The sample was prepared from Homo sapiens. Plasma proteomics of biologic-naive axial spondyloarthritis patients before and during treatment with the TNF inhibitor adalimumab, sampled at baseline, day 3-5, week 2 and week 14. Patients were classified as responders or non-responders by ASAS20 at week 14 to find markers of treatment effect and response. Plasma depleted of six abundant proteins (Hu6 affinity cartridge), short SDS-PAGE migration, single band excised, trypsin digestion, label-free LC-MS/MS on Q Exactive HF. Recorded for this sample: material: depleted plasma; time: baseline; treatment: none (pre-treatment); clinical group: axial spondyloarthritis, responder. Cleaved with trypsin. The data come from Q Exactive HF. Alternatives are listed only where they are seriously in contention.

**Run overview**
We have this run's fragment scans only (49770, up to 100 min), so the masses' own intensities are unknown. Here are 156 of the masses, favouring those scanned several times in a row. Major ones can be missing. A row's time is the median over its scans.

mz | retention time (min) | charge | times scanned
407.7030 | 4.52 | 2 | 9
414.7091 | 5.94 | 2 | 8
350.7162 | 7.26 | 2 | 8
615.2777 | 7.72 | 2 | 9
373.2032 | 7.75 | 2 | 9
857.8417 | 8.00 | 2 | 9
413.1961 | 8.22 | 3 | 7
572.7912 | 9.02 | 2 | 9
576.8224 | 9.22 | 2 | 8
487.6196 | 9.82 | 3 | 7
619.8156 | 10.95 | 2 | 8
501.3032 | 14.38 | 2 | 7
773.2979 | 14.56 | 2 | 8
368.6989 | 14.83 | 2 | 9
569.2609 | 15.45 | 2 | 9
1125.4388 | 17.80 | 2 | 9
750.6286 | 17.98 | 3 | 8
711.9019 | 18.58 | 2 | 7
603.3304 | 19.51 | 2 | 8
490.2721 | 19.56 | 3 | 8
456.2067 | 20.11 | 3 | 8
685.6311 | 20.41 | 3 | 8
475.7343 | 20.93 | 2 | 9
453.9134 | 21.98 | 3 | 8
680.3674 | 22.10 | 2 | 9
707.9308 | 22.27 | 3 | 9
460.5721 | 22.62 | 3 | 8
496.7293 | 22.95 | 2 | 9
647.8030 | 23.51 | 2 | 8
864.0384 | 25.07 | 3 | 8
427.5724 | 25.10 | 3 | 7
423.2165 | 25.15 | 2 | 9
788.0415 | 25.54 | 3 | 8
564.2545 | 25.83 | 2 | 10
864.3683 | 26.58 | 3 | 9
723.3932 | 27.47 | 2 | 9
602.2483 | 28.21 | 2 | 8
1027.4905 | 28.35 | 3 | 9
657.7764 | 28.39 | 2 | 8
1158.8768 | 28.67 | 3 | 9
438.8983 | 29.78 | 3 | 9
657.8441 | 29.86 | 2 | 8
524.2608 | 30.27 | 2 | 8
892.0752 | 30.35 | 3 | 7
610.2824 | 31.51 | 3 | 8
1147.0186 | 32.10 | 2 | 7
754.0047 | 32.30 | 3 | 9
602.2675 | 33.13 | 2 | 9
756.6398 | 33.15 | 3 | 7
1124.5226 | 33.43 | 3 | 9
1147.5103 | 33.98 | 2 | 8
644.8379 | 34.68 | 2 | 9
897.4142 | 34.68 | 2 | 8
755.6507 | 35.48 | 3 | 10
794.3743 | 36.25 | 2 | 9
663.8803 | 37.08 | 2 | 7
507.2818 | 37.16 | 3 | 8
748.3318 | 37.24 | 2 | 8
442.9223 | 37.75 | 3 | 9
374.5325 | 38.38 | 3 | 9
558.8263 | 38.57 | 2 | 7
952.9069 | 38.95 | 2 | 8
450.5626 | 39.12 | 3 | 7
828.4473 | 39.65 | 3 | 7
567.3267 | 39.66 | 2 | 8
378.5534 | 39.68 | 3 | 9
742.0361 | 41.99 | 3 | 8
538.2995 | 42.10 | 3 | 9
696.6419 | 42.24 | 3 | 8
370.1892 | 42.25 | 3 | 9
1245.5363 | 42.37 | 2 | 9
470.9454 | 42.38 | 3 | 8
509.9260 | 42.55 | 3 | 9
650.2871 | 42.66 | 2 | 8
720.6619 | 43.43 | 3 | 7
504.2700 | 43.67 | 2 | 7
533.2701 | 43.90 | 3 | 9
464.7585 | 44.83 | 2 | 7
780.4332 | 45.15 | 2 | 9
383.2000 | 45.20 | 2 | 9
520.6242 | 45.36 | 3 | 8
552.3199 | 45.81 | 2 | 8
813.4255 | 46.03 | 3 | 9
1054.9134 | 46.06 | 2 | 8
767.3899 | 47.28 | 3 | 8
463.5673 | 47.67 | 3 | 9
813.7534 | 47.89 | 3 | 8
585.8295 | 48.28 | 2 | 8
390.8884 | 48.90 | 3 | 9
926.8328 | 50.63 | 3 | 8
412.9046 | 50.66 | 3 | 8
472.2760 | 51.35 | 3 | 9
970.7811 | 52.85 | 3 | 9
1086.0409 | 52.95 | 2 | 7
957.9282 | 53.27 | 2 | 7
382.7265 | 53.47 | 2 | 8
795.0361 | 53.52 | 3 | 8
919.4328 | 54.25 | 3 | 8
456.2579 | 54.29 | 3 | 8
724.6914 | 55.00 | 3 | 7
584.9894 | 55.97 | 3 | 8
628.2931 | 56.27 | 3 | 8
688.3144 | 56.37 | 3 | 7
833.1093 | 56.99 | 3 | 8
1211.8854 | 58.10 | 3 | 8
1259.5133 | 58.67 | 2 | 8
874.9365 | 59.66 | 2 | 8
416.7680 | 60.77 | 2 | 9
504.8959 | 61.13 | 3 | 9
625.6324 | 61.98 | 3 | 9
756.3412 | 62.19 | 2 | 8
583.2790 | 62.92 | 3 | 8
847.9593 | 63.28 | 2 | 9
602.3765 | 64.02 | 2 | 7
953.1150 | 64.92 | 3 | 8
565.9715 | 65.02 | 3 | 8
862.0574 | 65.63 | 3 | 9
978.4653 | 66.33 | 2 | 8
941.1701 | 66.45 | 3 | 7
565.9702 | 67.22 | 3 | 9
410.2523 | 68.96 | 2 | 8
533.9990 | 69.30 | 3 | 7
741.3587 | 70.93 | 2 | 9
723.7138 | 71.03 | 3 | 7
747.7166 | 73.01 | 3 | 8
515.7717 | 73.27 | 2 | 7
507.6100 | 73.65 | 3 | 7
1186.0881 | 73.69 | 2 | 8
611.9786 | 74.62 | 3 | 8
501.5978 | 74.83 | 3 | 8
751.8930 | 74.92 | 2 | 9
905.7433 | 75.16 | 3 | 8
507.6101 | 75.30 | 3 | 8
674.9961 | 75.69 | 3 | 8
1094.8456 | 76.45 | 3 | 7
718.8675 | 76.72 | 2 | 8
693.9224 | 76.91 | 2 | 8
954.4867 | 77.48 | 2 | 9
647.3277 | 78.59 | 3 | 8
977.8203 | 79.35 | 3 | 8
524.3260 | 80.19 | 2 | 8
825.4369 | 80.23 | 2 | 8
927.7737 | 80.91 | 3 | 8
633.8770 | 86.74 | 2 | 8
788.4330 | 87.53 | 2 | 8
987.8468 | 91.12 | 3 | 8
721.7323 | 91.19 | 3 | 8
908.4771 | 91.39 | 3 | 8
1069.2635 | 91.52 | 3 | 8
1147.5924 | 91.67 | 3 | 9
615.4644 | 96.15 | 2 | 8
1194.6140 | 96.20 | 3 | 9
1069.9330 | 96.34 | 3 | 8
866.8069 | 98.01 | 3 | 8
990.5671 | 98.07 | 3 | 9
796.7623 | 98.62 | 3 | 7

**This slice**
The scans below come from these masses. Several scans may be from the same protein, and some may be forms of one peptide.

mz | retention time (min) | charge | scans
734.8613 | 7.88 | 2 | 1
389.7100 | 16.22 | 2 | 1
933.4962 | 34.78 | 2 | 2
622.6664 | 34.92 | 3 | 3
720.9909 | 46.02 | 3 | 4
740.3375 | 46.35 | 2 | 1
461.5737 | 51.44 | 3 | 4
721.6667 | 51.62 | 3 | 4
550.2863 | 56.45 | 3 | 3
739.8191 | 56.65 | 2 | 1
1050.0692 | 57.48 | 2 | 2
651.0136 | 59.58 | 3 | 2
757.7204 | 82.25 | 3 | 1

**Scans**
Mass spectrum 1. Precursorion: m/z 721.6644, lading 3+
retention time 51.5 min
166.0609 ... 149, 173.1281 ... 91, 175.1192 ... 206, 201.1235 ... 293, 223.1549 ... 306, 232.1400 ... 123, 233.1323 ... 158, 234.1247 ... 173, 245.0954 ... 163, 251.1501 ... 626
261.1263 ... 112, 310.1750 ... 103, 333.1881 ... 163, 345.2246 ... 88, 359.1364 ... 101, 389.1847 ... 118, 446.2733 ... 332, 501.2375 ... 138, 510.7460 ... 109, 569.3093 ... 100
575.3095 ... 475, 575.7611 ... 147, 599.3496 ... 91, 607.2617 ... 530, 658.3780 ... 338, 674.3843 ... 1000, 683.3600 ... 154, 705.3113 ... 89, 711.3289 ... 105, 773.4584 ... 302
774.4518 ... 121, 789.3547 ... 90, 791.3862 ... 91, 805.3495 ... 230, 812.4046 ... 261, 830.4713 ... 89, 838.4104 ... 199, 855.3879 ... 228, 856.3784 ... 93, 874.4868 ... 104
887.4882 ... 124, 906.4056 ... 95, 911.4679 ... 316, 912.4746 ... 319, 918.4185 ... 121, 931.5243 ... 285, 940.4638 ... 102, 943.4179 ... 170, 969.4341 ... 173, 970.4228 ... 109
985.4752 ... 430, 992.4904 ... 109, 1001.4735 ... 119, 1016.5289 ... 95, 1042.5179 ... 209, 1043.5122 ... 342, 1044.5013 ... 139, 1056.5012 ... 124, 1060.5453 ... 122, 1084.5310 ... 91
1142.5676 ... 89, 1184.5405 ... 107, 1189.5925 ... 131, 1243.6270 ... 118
Peaks accounted for: none
Putative peptide: no peptide assigned

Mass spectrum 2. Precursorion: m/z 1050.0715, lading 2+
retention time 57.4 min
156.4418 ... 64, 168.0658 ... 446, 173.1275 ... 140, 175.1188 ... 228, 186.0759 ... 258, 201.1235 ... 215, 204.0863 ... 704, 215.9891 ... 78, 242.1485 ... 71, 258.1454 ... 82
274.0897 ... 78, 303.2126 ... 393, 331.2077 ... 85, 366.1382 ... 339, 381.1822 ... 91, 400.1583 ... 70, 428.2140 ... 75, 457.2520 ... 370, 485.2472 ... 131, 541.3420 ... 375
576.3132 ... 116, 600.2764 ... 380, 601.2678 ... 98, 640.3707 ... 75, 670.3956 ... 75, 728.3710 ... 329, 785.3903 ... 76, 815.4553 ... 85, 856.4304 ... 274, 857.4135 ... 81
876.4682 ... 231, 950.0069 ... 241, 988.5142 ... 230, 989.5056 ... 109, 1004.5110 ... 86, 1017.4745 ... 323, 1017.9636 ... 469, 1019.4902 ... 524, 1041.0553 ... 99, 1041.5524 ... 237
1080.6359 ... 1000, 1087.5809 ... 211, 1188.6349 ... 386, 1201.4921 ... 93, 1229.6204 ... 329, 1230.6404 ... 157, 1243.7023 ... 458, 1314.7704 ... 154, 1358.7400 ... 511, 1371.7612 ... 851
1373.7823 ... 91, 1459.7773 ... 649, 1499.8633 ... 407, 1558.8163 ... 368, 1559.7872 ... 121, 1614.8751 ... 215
Peaks accounted for:
* 1459.7773 = y_14
* 1358.7400 = y_13
* 303.2126 = y_2
* 1188.6349 = y_11
* 457.2520 = y_4-H2O
* 1041.5524 = precursor-NH3++
* 988.5142 = y_9
* 175.1188 = y_1
* 1087.5809 = y_10
* 576.3132 = y_5
* 1041.0553 = precursor-H2O++
* 815.4553 = y_16++
* 258.1454 = VTG internal
* 428.2140 = IQDA internal
* 640.3707 = b_6
Putative peptide: LIQDAVTGLTVNGQITGDKR - 90%
Protein: Inter-alpha-trypsin inhibitor heavy chain H3 (ITIH3, Q06033)

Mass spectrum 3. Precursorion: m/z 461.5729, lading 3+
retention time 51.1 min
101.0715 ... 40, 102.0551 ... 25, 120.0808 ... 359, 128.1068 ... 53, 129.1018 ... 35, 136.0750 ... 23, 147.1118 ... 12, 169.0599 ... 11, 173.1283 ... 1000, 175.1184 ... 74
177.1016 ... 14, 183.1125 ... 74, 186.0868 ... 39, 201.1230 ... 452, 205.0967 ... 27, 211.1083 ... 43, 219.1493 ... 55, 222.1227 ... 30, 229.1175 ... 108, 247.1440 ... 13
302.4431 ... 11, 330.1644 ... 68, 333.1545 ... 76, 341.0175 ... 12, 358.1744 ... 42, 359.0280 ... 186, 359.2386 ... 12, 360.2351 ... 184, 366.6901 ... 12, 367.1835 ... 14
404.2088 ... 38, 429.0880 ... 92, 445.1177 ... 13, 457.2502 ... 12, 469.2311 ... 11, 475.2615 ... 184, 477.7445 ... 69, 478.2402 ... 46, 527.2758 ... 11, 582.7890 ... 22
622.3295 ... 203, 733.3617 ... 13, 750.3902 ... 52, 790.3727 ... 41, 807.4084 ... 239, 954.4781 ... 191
Peaks accounted for: none
Putative peptide: unidentified

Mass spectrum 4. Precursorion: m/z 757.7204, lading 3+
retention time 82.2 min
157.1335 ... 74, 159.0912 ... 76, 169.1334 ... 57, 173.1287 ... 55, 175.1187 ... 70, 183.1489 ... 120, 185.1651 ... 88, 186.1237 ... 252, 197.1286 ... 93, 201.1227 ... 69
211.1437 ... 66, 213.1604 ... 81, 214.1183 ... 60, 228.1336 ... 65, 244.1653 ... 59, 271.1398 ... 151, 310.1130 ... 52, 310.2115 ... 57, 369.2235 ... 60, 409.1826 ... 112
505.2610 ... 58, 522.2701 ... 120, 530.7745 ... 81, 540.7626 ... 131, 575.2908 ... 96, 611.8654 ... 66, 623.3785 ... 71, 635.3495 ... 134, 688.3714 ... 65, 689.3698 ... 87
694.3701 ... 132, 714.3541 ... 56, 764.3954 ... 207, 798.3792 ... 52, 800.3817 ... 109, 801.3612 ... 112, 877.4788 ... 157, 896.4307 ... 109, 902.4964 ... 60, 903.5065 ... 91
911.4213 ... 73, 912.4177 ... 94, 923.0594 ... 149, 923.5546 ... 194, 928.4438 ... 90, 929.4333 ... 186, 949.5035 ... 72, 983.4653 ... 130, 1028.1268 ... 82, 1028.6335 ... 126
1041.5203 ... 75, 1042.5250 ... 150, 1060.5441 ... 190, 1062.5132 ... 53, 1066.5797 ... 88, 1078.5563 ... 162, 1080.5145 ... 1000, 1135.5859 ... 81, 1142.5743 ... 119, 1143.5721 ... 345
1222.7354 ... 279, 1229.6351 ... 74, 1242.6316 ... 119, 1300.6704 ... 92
Peaks accounted for:
* 1080.5145 = y_9
* 764.3954 = b_7
* 1060.5441 = b_10-H2O
* 1078.5563 = b_10
* 877.4788 = b_8
* 635.3495 = b_6
* 694.3701 = y_5
* 540.7626 = y_9++
* 983.4653 = y_8
* 522.2701 = b_5
* 409.1826 = b_4
* 896.4307 = y_7
* 530.7745 = b_10-H2O++
* 175.1187 = y_1
* 688.3714 = b_13++
* 1062.5132 = y_9-H2O
* 310.1130 = b_3
Putative peptide: DGHVILQ[Deamidated]LNSIPSSDFLC[Carbamidomethyl]VR - 99%
Protein: Complement C5 (C5, P01031)

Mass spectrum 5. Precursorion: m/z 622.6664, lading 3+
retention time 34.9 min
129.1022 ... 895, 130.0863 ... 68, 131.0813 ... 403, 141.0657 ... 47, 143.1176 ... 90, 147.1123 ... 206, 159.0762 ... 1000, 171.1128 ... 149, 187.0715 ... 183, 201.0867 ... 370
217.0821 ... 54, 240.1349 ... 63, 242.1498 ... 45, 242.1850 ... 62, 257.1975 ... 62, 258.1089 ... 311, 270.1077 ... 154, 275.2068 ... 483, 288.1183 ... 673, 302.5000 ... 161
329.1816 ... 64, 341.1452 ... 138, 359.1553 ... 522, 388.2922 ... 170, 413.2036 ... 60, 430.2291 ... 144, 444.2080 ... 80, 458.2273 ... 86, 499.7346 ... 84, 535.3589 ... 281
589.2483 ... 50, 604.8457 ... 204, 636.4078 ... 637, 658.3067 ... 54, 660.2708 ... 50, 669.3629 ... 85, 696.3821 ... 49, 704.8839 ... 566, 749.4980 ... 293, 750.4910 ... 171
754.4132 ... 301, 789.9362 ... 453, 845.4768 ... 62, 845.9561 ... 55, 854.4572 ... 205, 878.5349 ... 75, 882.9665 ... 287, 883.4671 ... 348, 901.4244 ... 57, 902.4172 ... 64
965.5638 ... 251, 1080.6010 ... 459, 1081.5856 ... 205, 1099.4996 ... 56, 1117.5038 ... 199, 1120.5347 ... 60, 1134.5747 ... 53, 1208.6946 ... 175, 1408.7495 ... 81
Peaks accounted for:
* 159.0762 = b_2
* 129.1022 = y_1-H2O
* 288.1183 = b_3
* 636.4078 = y_5
* 704.8839 = y_12++
* 359.1553 = b_4
* 275.2068 = y_2
* 1080.6010 = y_9
* 789.9362 = y_14++
* 131.0813 = a_2
* 201.0867 = EA internal
* 883.4671 = y_16++ isotope
* 258.1089 = GEA internal
* 754.4132 = y_13++
* 749.4980 = y_6
* 882.9665 = y_16++
* 535.3589 = y_4
* 965.5638 = y_8
* 147.1123 = y_1
* 854.4572 = y_15++
* 604.8457 = y_10++
* 1117.5038 = b_11
* 187.0715 = GE internal
* 1208.6946 = y_10
* 388.2922 = y_3
* 270.1077 = b_3-H2O
* 171.1128 = AV internal
* 430.2291 = a_5
* 341.1452 = b_4-H2O
* 143.1176 = AV-CO internal
* 458.2273 = b_5
* 669.3629 = y_11++
* 1408.7495 = y_12
* 444.2080 = AEKD internal
* 878.5349 = y_7
* 130.0863 = y_1-NH3
* 329.1816 = AEK internal
* 257.1975 = y_2-H2O
* 242.1850 = IK internal
* 901.4244 = b_9
* 1099.4996 = b_11-H2O
* 845.9561 = y_15-NH3++
* 217.0821 = SE internal
* 658.3067 = b_7
* 696.3821 = y_12-NH3++
* 141.0657 = b_2-H2O
* 242.1498 = AVA internal
Putative peptide: TGEAVAEKDSEITFIKK - 99%
Protein: Complement C5 (C5, P01031)

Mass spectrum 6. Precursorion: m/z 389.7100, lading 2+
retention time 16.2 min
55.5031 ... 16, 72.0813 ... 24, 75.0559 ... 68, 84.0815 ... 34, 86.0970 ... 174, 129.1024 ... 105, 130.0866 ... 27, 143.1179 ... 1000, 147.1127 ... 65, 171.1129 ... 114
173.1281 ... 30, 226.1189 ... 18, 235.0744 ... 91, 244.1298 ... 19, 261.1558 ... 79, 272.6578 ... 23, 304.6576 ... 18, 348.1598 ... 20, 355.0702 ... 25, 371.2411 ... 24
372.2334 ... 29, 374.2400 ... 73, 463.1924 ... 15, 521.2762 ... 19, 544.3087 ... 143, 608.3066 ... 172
Peaks accounted for:
* 143.1179 = a_2
* 86.0970 = imm. L/I
* 608.3066 = y_5
* 544.3087 = y_5-CH4SO
* 171.1129 = b_2
* 129.1024 = y_1-H2O
* 235.0744 = SM[Oxidation] internal
* 261.1558 = y_2
* 374.2400 = y_3
* 147.1127 = y_1
* 84.0815 = imm. K-NH3
* 130.0866 = y_1-NH3
* 272.6578 = y_5-CH4SO++
* 348.1598 = ISM[Oxidation] internal
* 244.1298 = y_2-NH3
* 521.2762 = y_4
* 304.6576 = y_5++
Putative peptide: GISM[Oxidation]LNK - 99%
Protein: Inter-alpha-trypsin inhibitor heavy chain H3 (ITIH3, Q06033)

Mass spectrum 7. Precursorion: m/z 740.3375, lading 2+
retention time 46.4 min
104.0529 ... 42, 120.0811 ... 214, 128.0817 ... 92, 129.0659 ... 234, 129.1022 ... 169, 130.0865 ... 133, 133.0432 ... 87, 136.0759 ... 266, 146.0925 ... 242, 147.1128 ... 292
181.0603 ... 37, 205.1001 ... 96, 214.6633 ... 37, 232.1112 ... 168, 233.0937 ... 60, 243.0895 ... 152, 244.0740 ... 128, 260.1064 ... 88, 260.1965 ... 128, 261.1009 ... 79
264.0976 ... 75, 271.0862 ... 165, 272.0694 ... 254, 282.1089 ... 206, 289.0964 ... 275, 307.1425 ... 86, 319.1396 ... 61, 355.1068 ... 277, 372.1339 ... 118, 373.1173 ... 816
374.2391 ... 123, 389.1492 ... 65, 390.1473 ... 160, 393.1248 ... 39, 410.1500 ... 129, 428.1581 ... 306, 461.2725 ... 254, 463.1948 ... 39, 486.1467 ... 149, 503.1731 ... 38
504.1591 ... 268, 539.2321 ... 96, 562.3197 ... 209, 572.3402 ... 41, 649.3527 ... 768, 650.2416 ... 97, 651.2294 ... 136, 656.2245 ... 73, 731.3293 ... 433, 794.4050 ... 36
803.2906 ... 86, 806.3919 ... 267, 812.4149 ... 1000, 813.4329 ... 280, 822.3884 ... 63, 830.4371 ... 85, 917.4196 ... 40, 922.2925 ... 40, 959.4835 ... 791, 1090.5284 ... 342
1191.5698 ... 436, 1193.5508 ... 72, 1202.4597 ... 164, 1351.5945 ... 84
Peaks accounted for:
* 812.4149 = y_7
* 373.1173 = b_3-NH3
* 959.4835 = y_8
* 649.3527 = y_6
* 1191.5698 = y_10
* 731.3293 = precursor-H2O++
* 1090.5284 = y_9
* 147.1128 = y_1
* 289.0964 = b_2
* 504.1591 = b_4-NH3
* 136.0759 = imm. Y
* 272.0694 = b_2-NH3
* 461.2725 = y_4
* 120.0811 = imm. F
* 562.3197 = y_5
* 129.1022 = y_1-H2O
* 271.0862 = b_2-H2O
* 1202.4597 = b_10-H2O
* 390.1473 = b_3
* 651.2294 = b_5-NH3
* 130.0865 = y_1-NH3
* 260.1965 = y_2
* 374.2391 = y_3
* 372.1339 = b_3-H2O
* 650.2416 = b_5-H2O
* 205.1001 = TM-CO internal
* 133.0432 = imm. C(cam)
* 1351.5945 = y_11
* 261.1009 = a_2
* 233.0937 = TM internal
* 104.0529 = imm. M
* 393.1248 = C[Carbamidomethyl]TM internal
* 503.1731 = b_4-H2O
* 794.4050 = y_7-H2O
Putative peptide: QC[Carbamidomethyl]TMFYSTSNIK - 99%
Protein: Complement C5 (C5, P01031)

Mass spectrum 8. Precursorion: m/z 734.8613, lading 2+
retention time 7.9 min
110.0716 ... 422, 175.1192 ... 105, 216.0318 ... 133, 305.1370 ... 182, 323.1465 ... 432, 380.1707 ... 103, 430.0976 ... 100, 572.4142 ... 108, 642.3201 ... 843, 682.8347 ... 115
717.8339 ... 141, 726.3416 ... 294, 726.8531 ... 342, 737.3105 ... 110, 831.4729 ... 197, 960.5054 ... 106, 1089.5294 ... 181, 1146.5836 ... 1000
Peaks accounted for:
* 1146.5836 = y_10
* 642.3201 = y_11++
* 323.1465 = b_3
* 110.0716 = imm. H
* 726.3416 = precursor-NH3++
* 831.4729 = y_7
* 305.1370 = b_3-H2O
* 960.5054 = y_8
* 175.1192 = y_1
* 380.1707 = b_4
Putative peptide: NAHGEEKENLTAR - 99%
Protein: Inter-alpha-trypsin inhibitor heavy chain H3 (ITIH3, Q06033)

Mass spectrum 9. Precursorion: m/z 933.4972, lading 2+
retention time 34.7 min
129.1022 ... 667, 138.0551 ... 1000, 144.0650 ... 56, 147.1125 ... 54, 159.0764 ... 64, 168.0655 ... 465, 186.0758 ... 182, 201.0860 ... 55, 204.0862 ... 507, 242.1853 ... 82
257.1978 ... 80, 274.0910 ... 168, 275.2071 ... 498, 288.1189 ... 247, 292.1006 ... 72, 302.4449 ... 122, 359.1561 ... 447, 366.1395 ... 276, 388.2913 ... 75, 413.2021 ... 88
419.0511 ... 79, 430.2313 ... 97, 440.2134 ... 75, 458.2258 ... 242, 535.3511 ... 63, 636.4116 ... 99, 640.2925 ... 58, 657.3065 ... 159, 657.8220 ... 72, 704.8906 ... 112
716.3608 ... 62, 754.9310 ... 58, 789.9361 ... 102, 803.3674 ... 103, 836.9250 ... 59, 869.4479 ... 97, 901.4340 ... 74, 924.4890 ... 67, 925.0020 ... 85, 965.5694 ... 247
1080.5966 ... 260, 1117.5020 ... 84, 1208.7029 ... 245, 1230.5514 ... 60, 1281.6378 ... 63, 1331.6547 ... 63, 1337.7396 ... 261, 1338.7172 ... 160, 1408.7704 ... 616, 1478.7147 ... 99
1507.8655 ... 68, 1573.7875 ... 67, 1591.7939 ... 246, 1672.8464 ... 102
Same neutral mass as scan 5, in a different charge state and at about the same time. The peaks in common include that scan's y_4, y_5, y_8, y_9, y_10, y_12, y_12++ and y_14++.
Peaks accounted for:
* 129.1022 = y_1-H2O
* 1408.7704 = y_12
* 275.2071 = y_2
* 359.1561 = b_4
* 1337.7396 = y_11
* 1080.5966 = y_9
* 965.5694 = y_8
* 288.1189 = b_3
* 1591.7939 = b_15
* 1208.7029 = y_10
* 458.2258 = b_5
* 657.3065 = b_13-H2O++
* 704.8906 = y_12++
* 789.9361 = y_14++
* 1478.7147 = b_14
* 636.4116 = y_5
* 430.2313 = a_5
* 1117.5020 = b_11
* 242.1853 = IK internal
* 257.1978 = y_2-H2O
* 440.2134 = b_5-H2O
* 388.2913 = y_3
* 901.4340 = b_9
* 1507.8655 = y_13
* 924.4890 = precursor-H2O++
* 1573.7875 = b_15-H2O
* 159.0764 = b_2
* 1331.6547 = b_13
* 535.3511 = y_4
* 640.2925 = b_7-H2O
* 201.0860 = EA internal
* 147.1125 = y_1
Putative peptide: TGEAVAEKDSEITFIKK - 99%
Protein: Complement C5 (C5, P01031)

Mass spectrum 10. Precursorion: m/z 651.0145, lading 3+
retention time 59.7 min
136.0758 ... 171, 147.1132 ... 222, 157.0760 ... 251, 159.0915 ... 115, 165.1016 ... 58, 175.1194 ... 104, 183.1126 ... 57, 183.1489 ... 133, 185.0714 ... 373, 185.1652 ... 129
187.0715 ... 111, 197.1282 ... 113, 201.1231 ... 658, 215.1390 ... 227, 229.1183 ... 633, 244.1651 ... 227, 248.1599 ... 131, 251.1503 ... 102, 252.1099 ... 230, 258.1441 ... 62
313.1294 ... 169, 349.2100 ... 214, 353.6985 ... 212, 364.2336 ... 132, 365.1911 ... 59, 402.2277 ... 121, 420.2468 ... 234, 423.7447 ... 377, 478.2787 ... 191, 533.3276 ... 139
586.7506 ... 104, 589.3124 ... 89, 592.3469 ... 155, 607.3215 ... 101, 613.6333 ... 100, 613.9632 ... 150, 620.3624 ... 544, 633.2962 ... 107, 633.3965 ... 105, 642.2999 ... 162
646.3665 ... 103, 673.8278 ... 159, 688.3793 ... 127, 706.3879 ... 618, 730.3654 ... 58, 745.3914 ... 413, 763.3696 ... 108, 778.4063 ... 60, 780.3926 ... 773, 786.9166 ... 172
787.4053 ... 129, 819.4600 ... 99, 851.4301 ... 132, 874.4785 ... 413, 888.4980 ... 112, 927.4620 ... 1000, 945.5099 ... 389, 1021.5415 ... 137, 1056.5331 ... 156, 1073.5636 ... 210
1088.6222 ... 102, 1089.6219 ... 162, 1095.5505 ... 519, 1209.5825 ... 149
Peaks accounted for: none
Putative peptide: none found

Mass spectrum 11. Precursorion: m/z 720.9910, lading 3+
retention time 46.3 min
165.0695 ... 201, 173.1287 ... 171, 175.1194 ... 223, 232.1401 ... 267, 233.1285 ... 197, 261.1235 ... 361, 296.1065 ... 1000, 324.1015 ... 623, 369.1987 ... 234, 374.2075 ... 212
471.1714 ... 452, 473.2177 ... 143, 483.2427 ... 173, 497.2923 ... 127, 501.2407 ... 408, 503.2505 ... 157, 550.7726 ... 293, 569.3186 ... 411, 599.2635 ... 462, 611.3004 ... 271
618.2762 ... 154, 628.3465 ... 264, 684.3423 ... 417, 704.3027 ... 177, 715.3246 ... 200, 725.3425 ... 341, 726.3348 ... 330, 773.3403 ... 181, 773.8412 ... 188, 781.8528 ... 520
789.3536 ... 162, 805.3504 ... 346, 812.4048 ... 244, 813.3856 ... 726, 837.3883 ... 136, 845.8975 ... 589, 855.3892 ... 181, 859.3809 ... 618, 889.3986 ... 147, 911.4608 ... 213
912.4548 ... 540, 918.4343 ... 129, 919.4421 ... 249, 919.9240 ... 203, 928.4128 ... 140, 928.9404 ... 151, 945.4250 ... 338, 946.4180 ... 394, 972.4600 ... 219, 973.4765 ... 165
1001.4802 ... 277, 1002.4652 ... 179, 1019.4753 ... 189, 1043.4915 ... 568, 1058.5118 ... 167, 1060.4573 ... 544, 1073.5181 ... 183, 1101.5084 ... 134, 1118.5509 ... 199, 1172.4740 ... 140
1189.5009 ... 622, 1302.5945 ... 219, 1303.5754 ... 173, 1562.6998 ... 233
Peaks accounted for:
* 501.2407 = y_9++
* 805.3504 = y_7
* 1001.4802 = y_9
* 1058.5118 = y_10
Putative peptide: KEC[Carbamidomethyl]TPEVEEGVPPTSDEEK at M+1 - 30%; alternatively AHGQM[Oxidation]LEEMQSLEEDKNR - 5%; alternatively none of these - 65%
The fragments do not clearly separate these candidates.
Protein: Small muscular protein (SMPX, Q9UHP9), if the peptide is right

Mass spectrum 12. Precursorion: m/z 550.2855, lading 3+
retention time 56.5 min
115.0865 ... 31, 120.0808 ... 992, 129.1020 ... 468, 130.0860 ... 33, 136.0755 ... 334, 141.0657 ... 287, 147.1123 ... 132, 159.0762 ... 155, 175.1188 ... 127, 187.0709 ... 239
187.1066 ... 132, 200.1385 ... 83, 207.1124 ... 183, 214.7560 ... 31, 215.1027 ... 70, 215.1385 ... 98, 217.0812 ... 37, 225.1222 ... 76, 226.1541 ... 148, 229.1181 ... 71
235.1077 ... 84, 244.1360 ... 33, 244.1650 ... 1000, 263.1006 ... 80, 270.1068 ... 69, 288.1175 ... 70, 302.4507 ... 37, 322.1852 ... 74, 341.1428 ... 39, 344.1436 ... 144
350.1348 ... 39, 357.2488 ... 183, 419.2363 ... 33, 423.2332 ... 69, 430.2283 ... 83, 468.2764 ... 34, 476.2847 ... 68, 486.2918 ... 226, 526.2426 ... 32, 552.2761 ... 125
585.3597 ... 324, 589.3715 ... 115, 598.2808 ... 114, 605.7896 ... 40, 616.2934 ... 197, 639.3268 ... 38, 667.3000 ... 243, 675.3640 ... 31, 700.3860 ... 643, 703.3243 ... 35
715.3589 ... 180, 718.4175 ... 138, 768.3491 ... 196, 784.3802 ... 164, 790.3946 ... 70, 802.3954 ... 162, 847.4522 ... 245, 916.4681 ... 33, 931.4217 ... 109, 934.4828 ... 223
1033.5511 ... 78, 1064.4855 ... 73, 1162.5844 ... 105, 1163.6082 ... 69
Peaks accounted for:
* 244.1650 = y_2
* 120.0808 = imm. F
* 700.3860 = y_6
* 129.1020 = y_1-H2O
* 585.3597 = y_5
* 847.4522 = y_7
* 187.0709 = b_2
* 486.2918 = y_4
* 934.4828 = y_8
* 616.2934 = b_6
* 207.1124 = SF-CO internal
* 357.2488 = y_3
* 715.3589 = b_7
* 784.3802 = b_8-H2O
* 802.3954 = b_8
* 159.0762 = a_2
* 226.1541 = y_2-H2O
* 344.1436 = DVE internal
* 187.1066 = VS internal
* 147.1123 = y_1
* 598.2808 = b_6-H2O
* 1162.5844 = y_10
* 235.1077 = SF internal
* 200.1385 = AK internal
* 430.2283 = TAKE internal
* 263.1006 = FD internal
* 1033.5511 = y_9
* 1064.4855 = b_10
* 229.1181 = EV internal
* 215.1027 = DV internal
* 288.1175 = b_3
* 270.1068 = b_3-H2O
* 341.1428 = b_4-H2O
* 350.1348 = SFD internal
* 217.0812 = DT internal
* 468.2764 = y_4-H2O
* 130.0860 = y_1-NH3
* 916.4681 = y_8-H2O
Putative peptide: ADTAKEVSFDVELPK - 99%
Protein: Inter-alpha-trypsin inhibitor heavy chain H3 (ITIH3, Q06033)

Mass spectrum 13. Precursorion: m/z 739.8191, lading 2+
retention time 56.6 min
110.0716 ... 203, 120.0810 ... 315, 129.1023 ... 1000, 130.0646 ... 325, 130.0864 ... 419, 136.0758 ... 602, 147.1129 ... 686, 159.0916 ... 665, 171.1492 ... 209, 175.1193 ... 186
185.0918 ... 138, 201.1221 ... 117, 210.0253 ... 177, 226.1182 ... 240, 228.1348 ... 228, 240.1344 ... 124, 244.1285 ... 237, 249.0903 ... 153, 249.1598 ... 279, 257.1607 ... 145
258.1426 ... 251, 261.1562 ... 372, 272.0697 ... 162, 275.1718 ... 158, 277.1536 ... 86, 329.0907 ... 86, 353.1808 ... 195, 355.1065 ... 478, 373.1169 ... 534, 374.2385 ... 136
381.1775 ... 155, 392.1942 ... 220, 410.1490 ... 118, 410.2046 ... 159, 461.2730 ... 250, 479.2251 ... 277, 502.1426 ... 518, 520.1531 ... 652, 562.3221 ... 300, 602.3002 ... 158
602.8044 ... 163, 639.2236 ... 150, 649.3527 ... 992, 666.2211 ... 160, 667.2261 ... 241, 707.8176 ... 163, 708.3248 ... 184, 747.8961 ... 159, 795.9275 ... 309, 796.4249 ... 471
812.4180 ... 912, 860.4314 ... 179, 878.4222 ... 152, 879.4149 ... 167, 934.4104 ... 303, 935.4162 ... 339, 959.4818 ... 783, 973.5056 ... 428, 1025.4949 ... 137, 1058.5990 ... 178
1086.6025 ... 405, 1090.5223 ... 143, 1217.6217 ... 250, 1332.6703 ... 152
Against scan 7, the neutral mass is about 1.04 Da lighter. Recurring here: scan 7's y_1, y_3, y_4, y_5, y_6, y_7 and y_8.
Peaks accounted for:
* 129.1023 = y_1-H2O
* 649.3527 = y_6
* 812.4180 = y_7
* 959.4818 = y_8
* 147.1129 = y_1
* 520.1531 = b_4
* 136.0758 = imm. Y
* 373.1169 = b_3
* 502.1426 = b_4-H2O
* 355.1065 = b_3-H2O
* 130.0864 = y_1-NH3
* 120.0810 = imm. F
* 562.3221 = y_5
* 461.2730 = y_4
* 667.2261 = b_5
* 228.1348 = NI internal
* 708.3248 = precursor-CH4SO++ isotope
* 707.8176 = precursor-CH4SO++
* 272.0697 = b_2
* 249.0903 = TM[Oxidation] internal
* 639.2236 = a_5
* 374.2385 = y_3
Putative peptide: [Gln->pyro-Glu]-QC[Carbamidomethyl]TM[Oxidation]FYSTSNIK - 95%
Protein: Complement C5 (C5, P01031)

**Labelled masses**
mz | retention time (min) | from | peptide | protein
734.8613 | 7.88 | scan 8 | NAHGEEKENLTAR | ITIH3
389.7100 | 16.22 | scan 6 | GISM[Oxidation]LNK | ITIH3
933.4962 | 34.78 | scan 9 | TGEAVAEKDSEITFIKK | C5
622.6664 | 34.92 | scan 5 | TGEAVAEKDSEITFIKK | C5
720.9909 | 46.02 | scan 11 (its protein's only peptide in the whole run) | KEC[Carbamidomethyl]TPEVEEGVPPTSDEEK at M+1 (only a guess) | SMPX, if the peptide is right (rests on one peptide)
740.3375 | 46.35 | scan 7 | QC[Carbamidomethyl]TMFYSTSNIK | C5
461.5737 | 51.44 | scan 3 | unlabelled | -
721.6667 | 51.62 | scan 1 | unlabelled | -
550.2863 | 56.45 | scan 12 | ADTAKEVSFDVELPK | ITIH3
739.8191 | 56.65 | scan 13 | [Gln->pyro-Glu]-QC[Carbamidomethyl]TM[Oxidation]FYSTSNIK | C5
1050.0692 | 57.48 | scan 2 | LIQDAVTGLTVNGQITGDKR | ITIH3
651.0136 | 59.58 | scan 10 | unlabelled | -
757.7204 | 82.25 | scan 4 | DGHVILQ[Deamidated]LNSIPSSDFLC[Carbamidomethyl]VR | C5

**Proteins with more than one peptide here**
- Scans 2, 6, 8 and 12: 4 peptides of Inter-alpha-trypsin inhibitor heavy chain H3 (ITIH3, Q06033). These scans cover residues 71-85, 369-375, 572-584 and 679-698 of its 890 residues.
- Scans 4, 5, 7, 9 and 13: 3 peptides of Complement C5 (C5, P01031). These scans cover residues 1457-1476, 1504-1515 and 1587-1603 of its 1676 residues.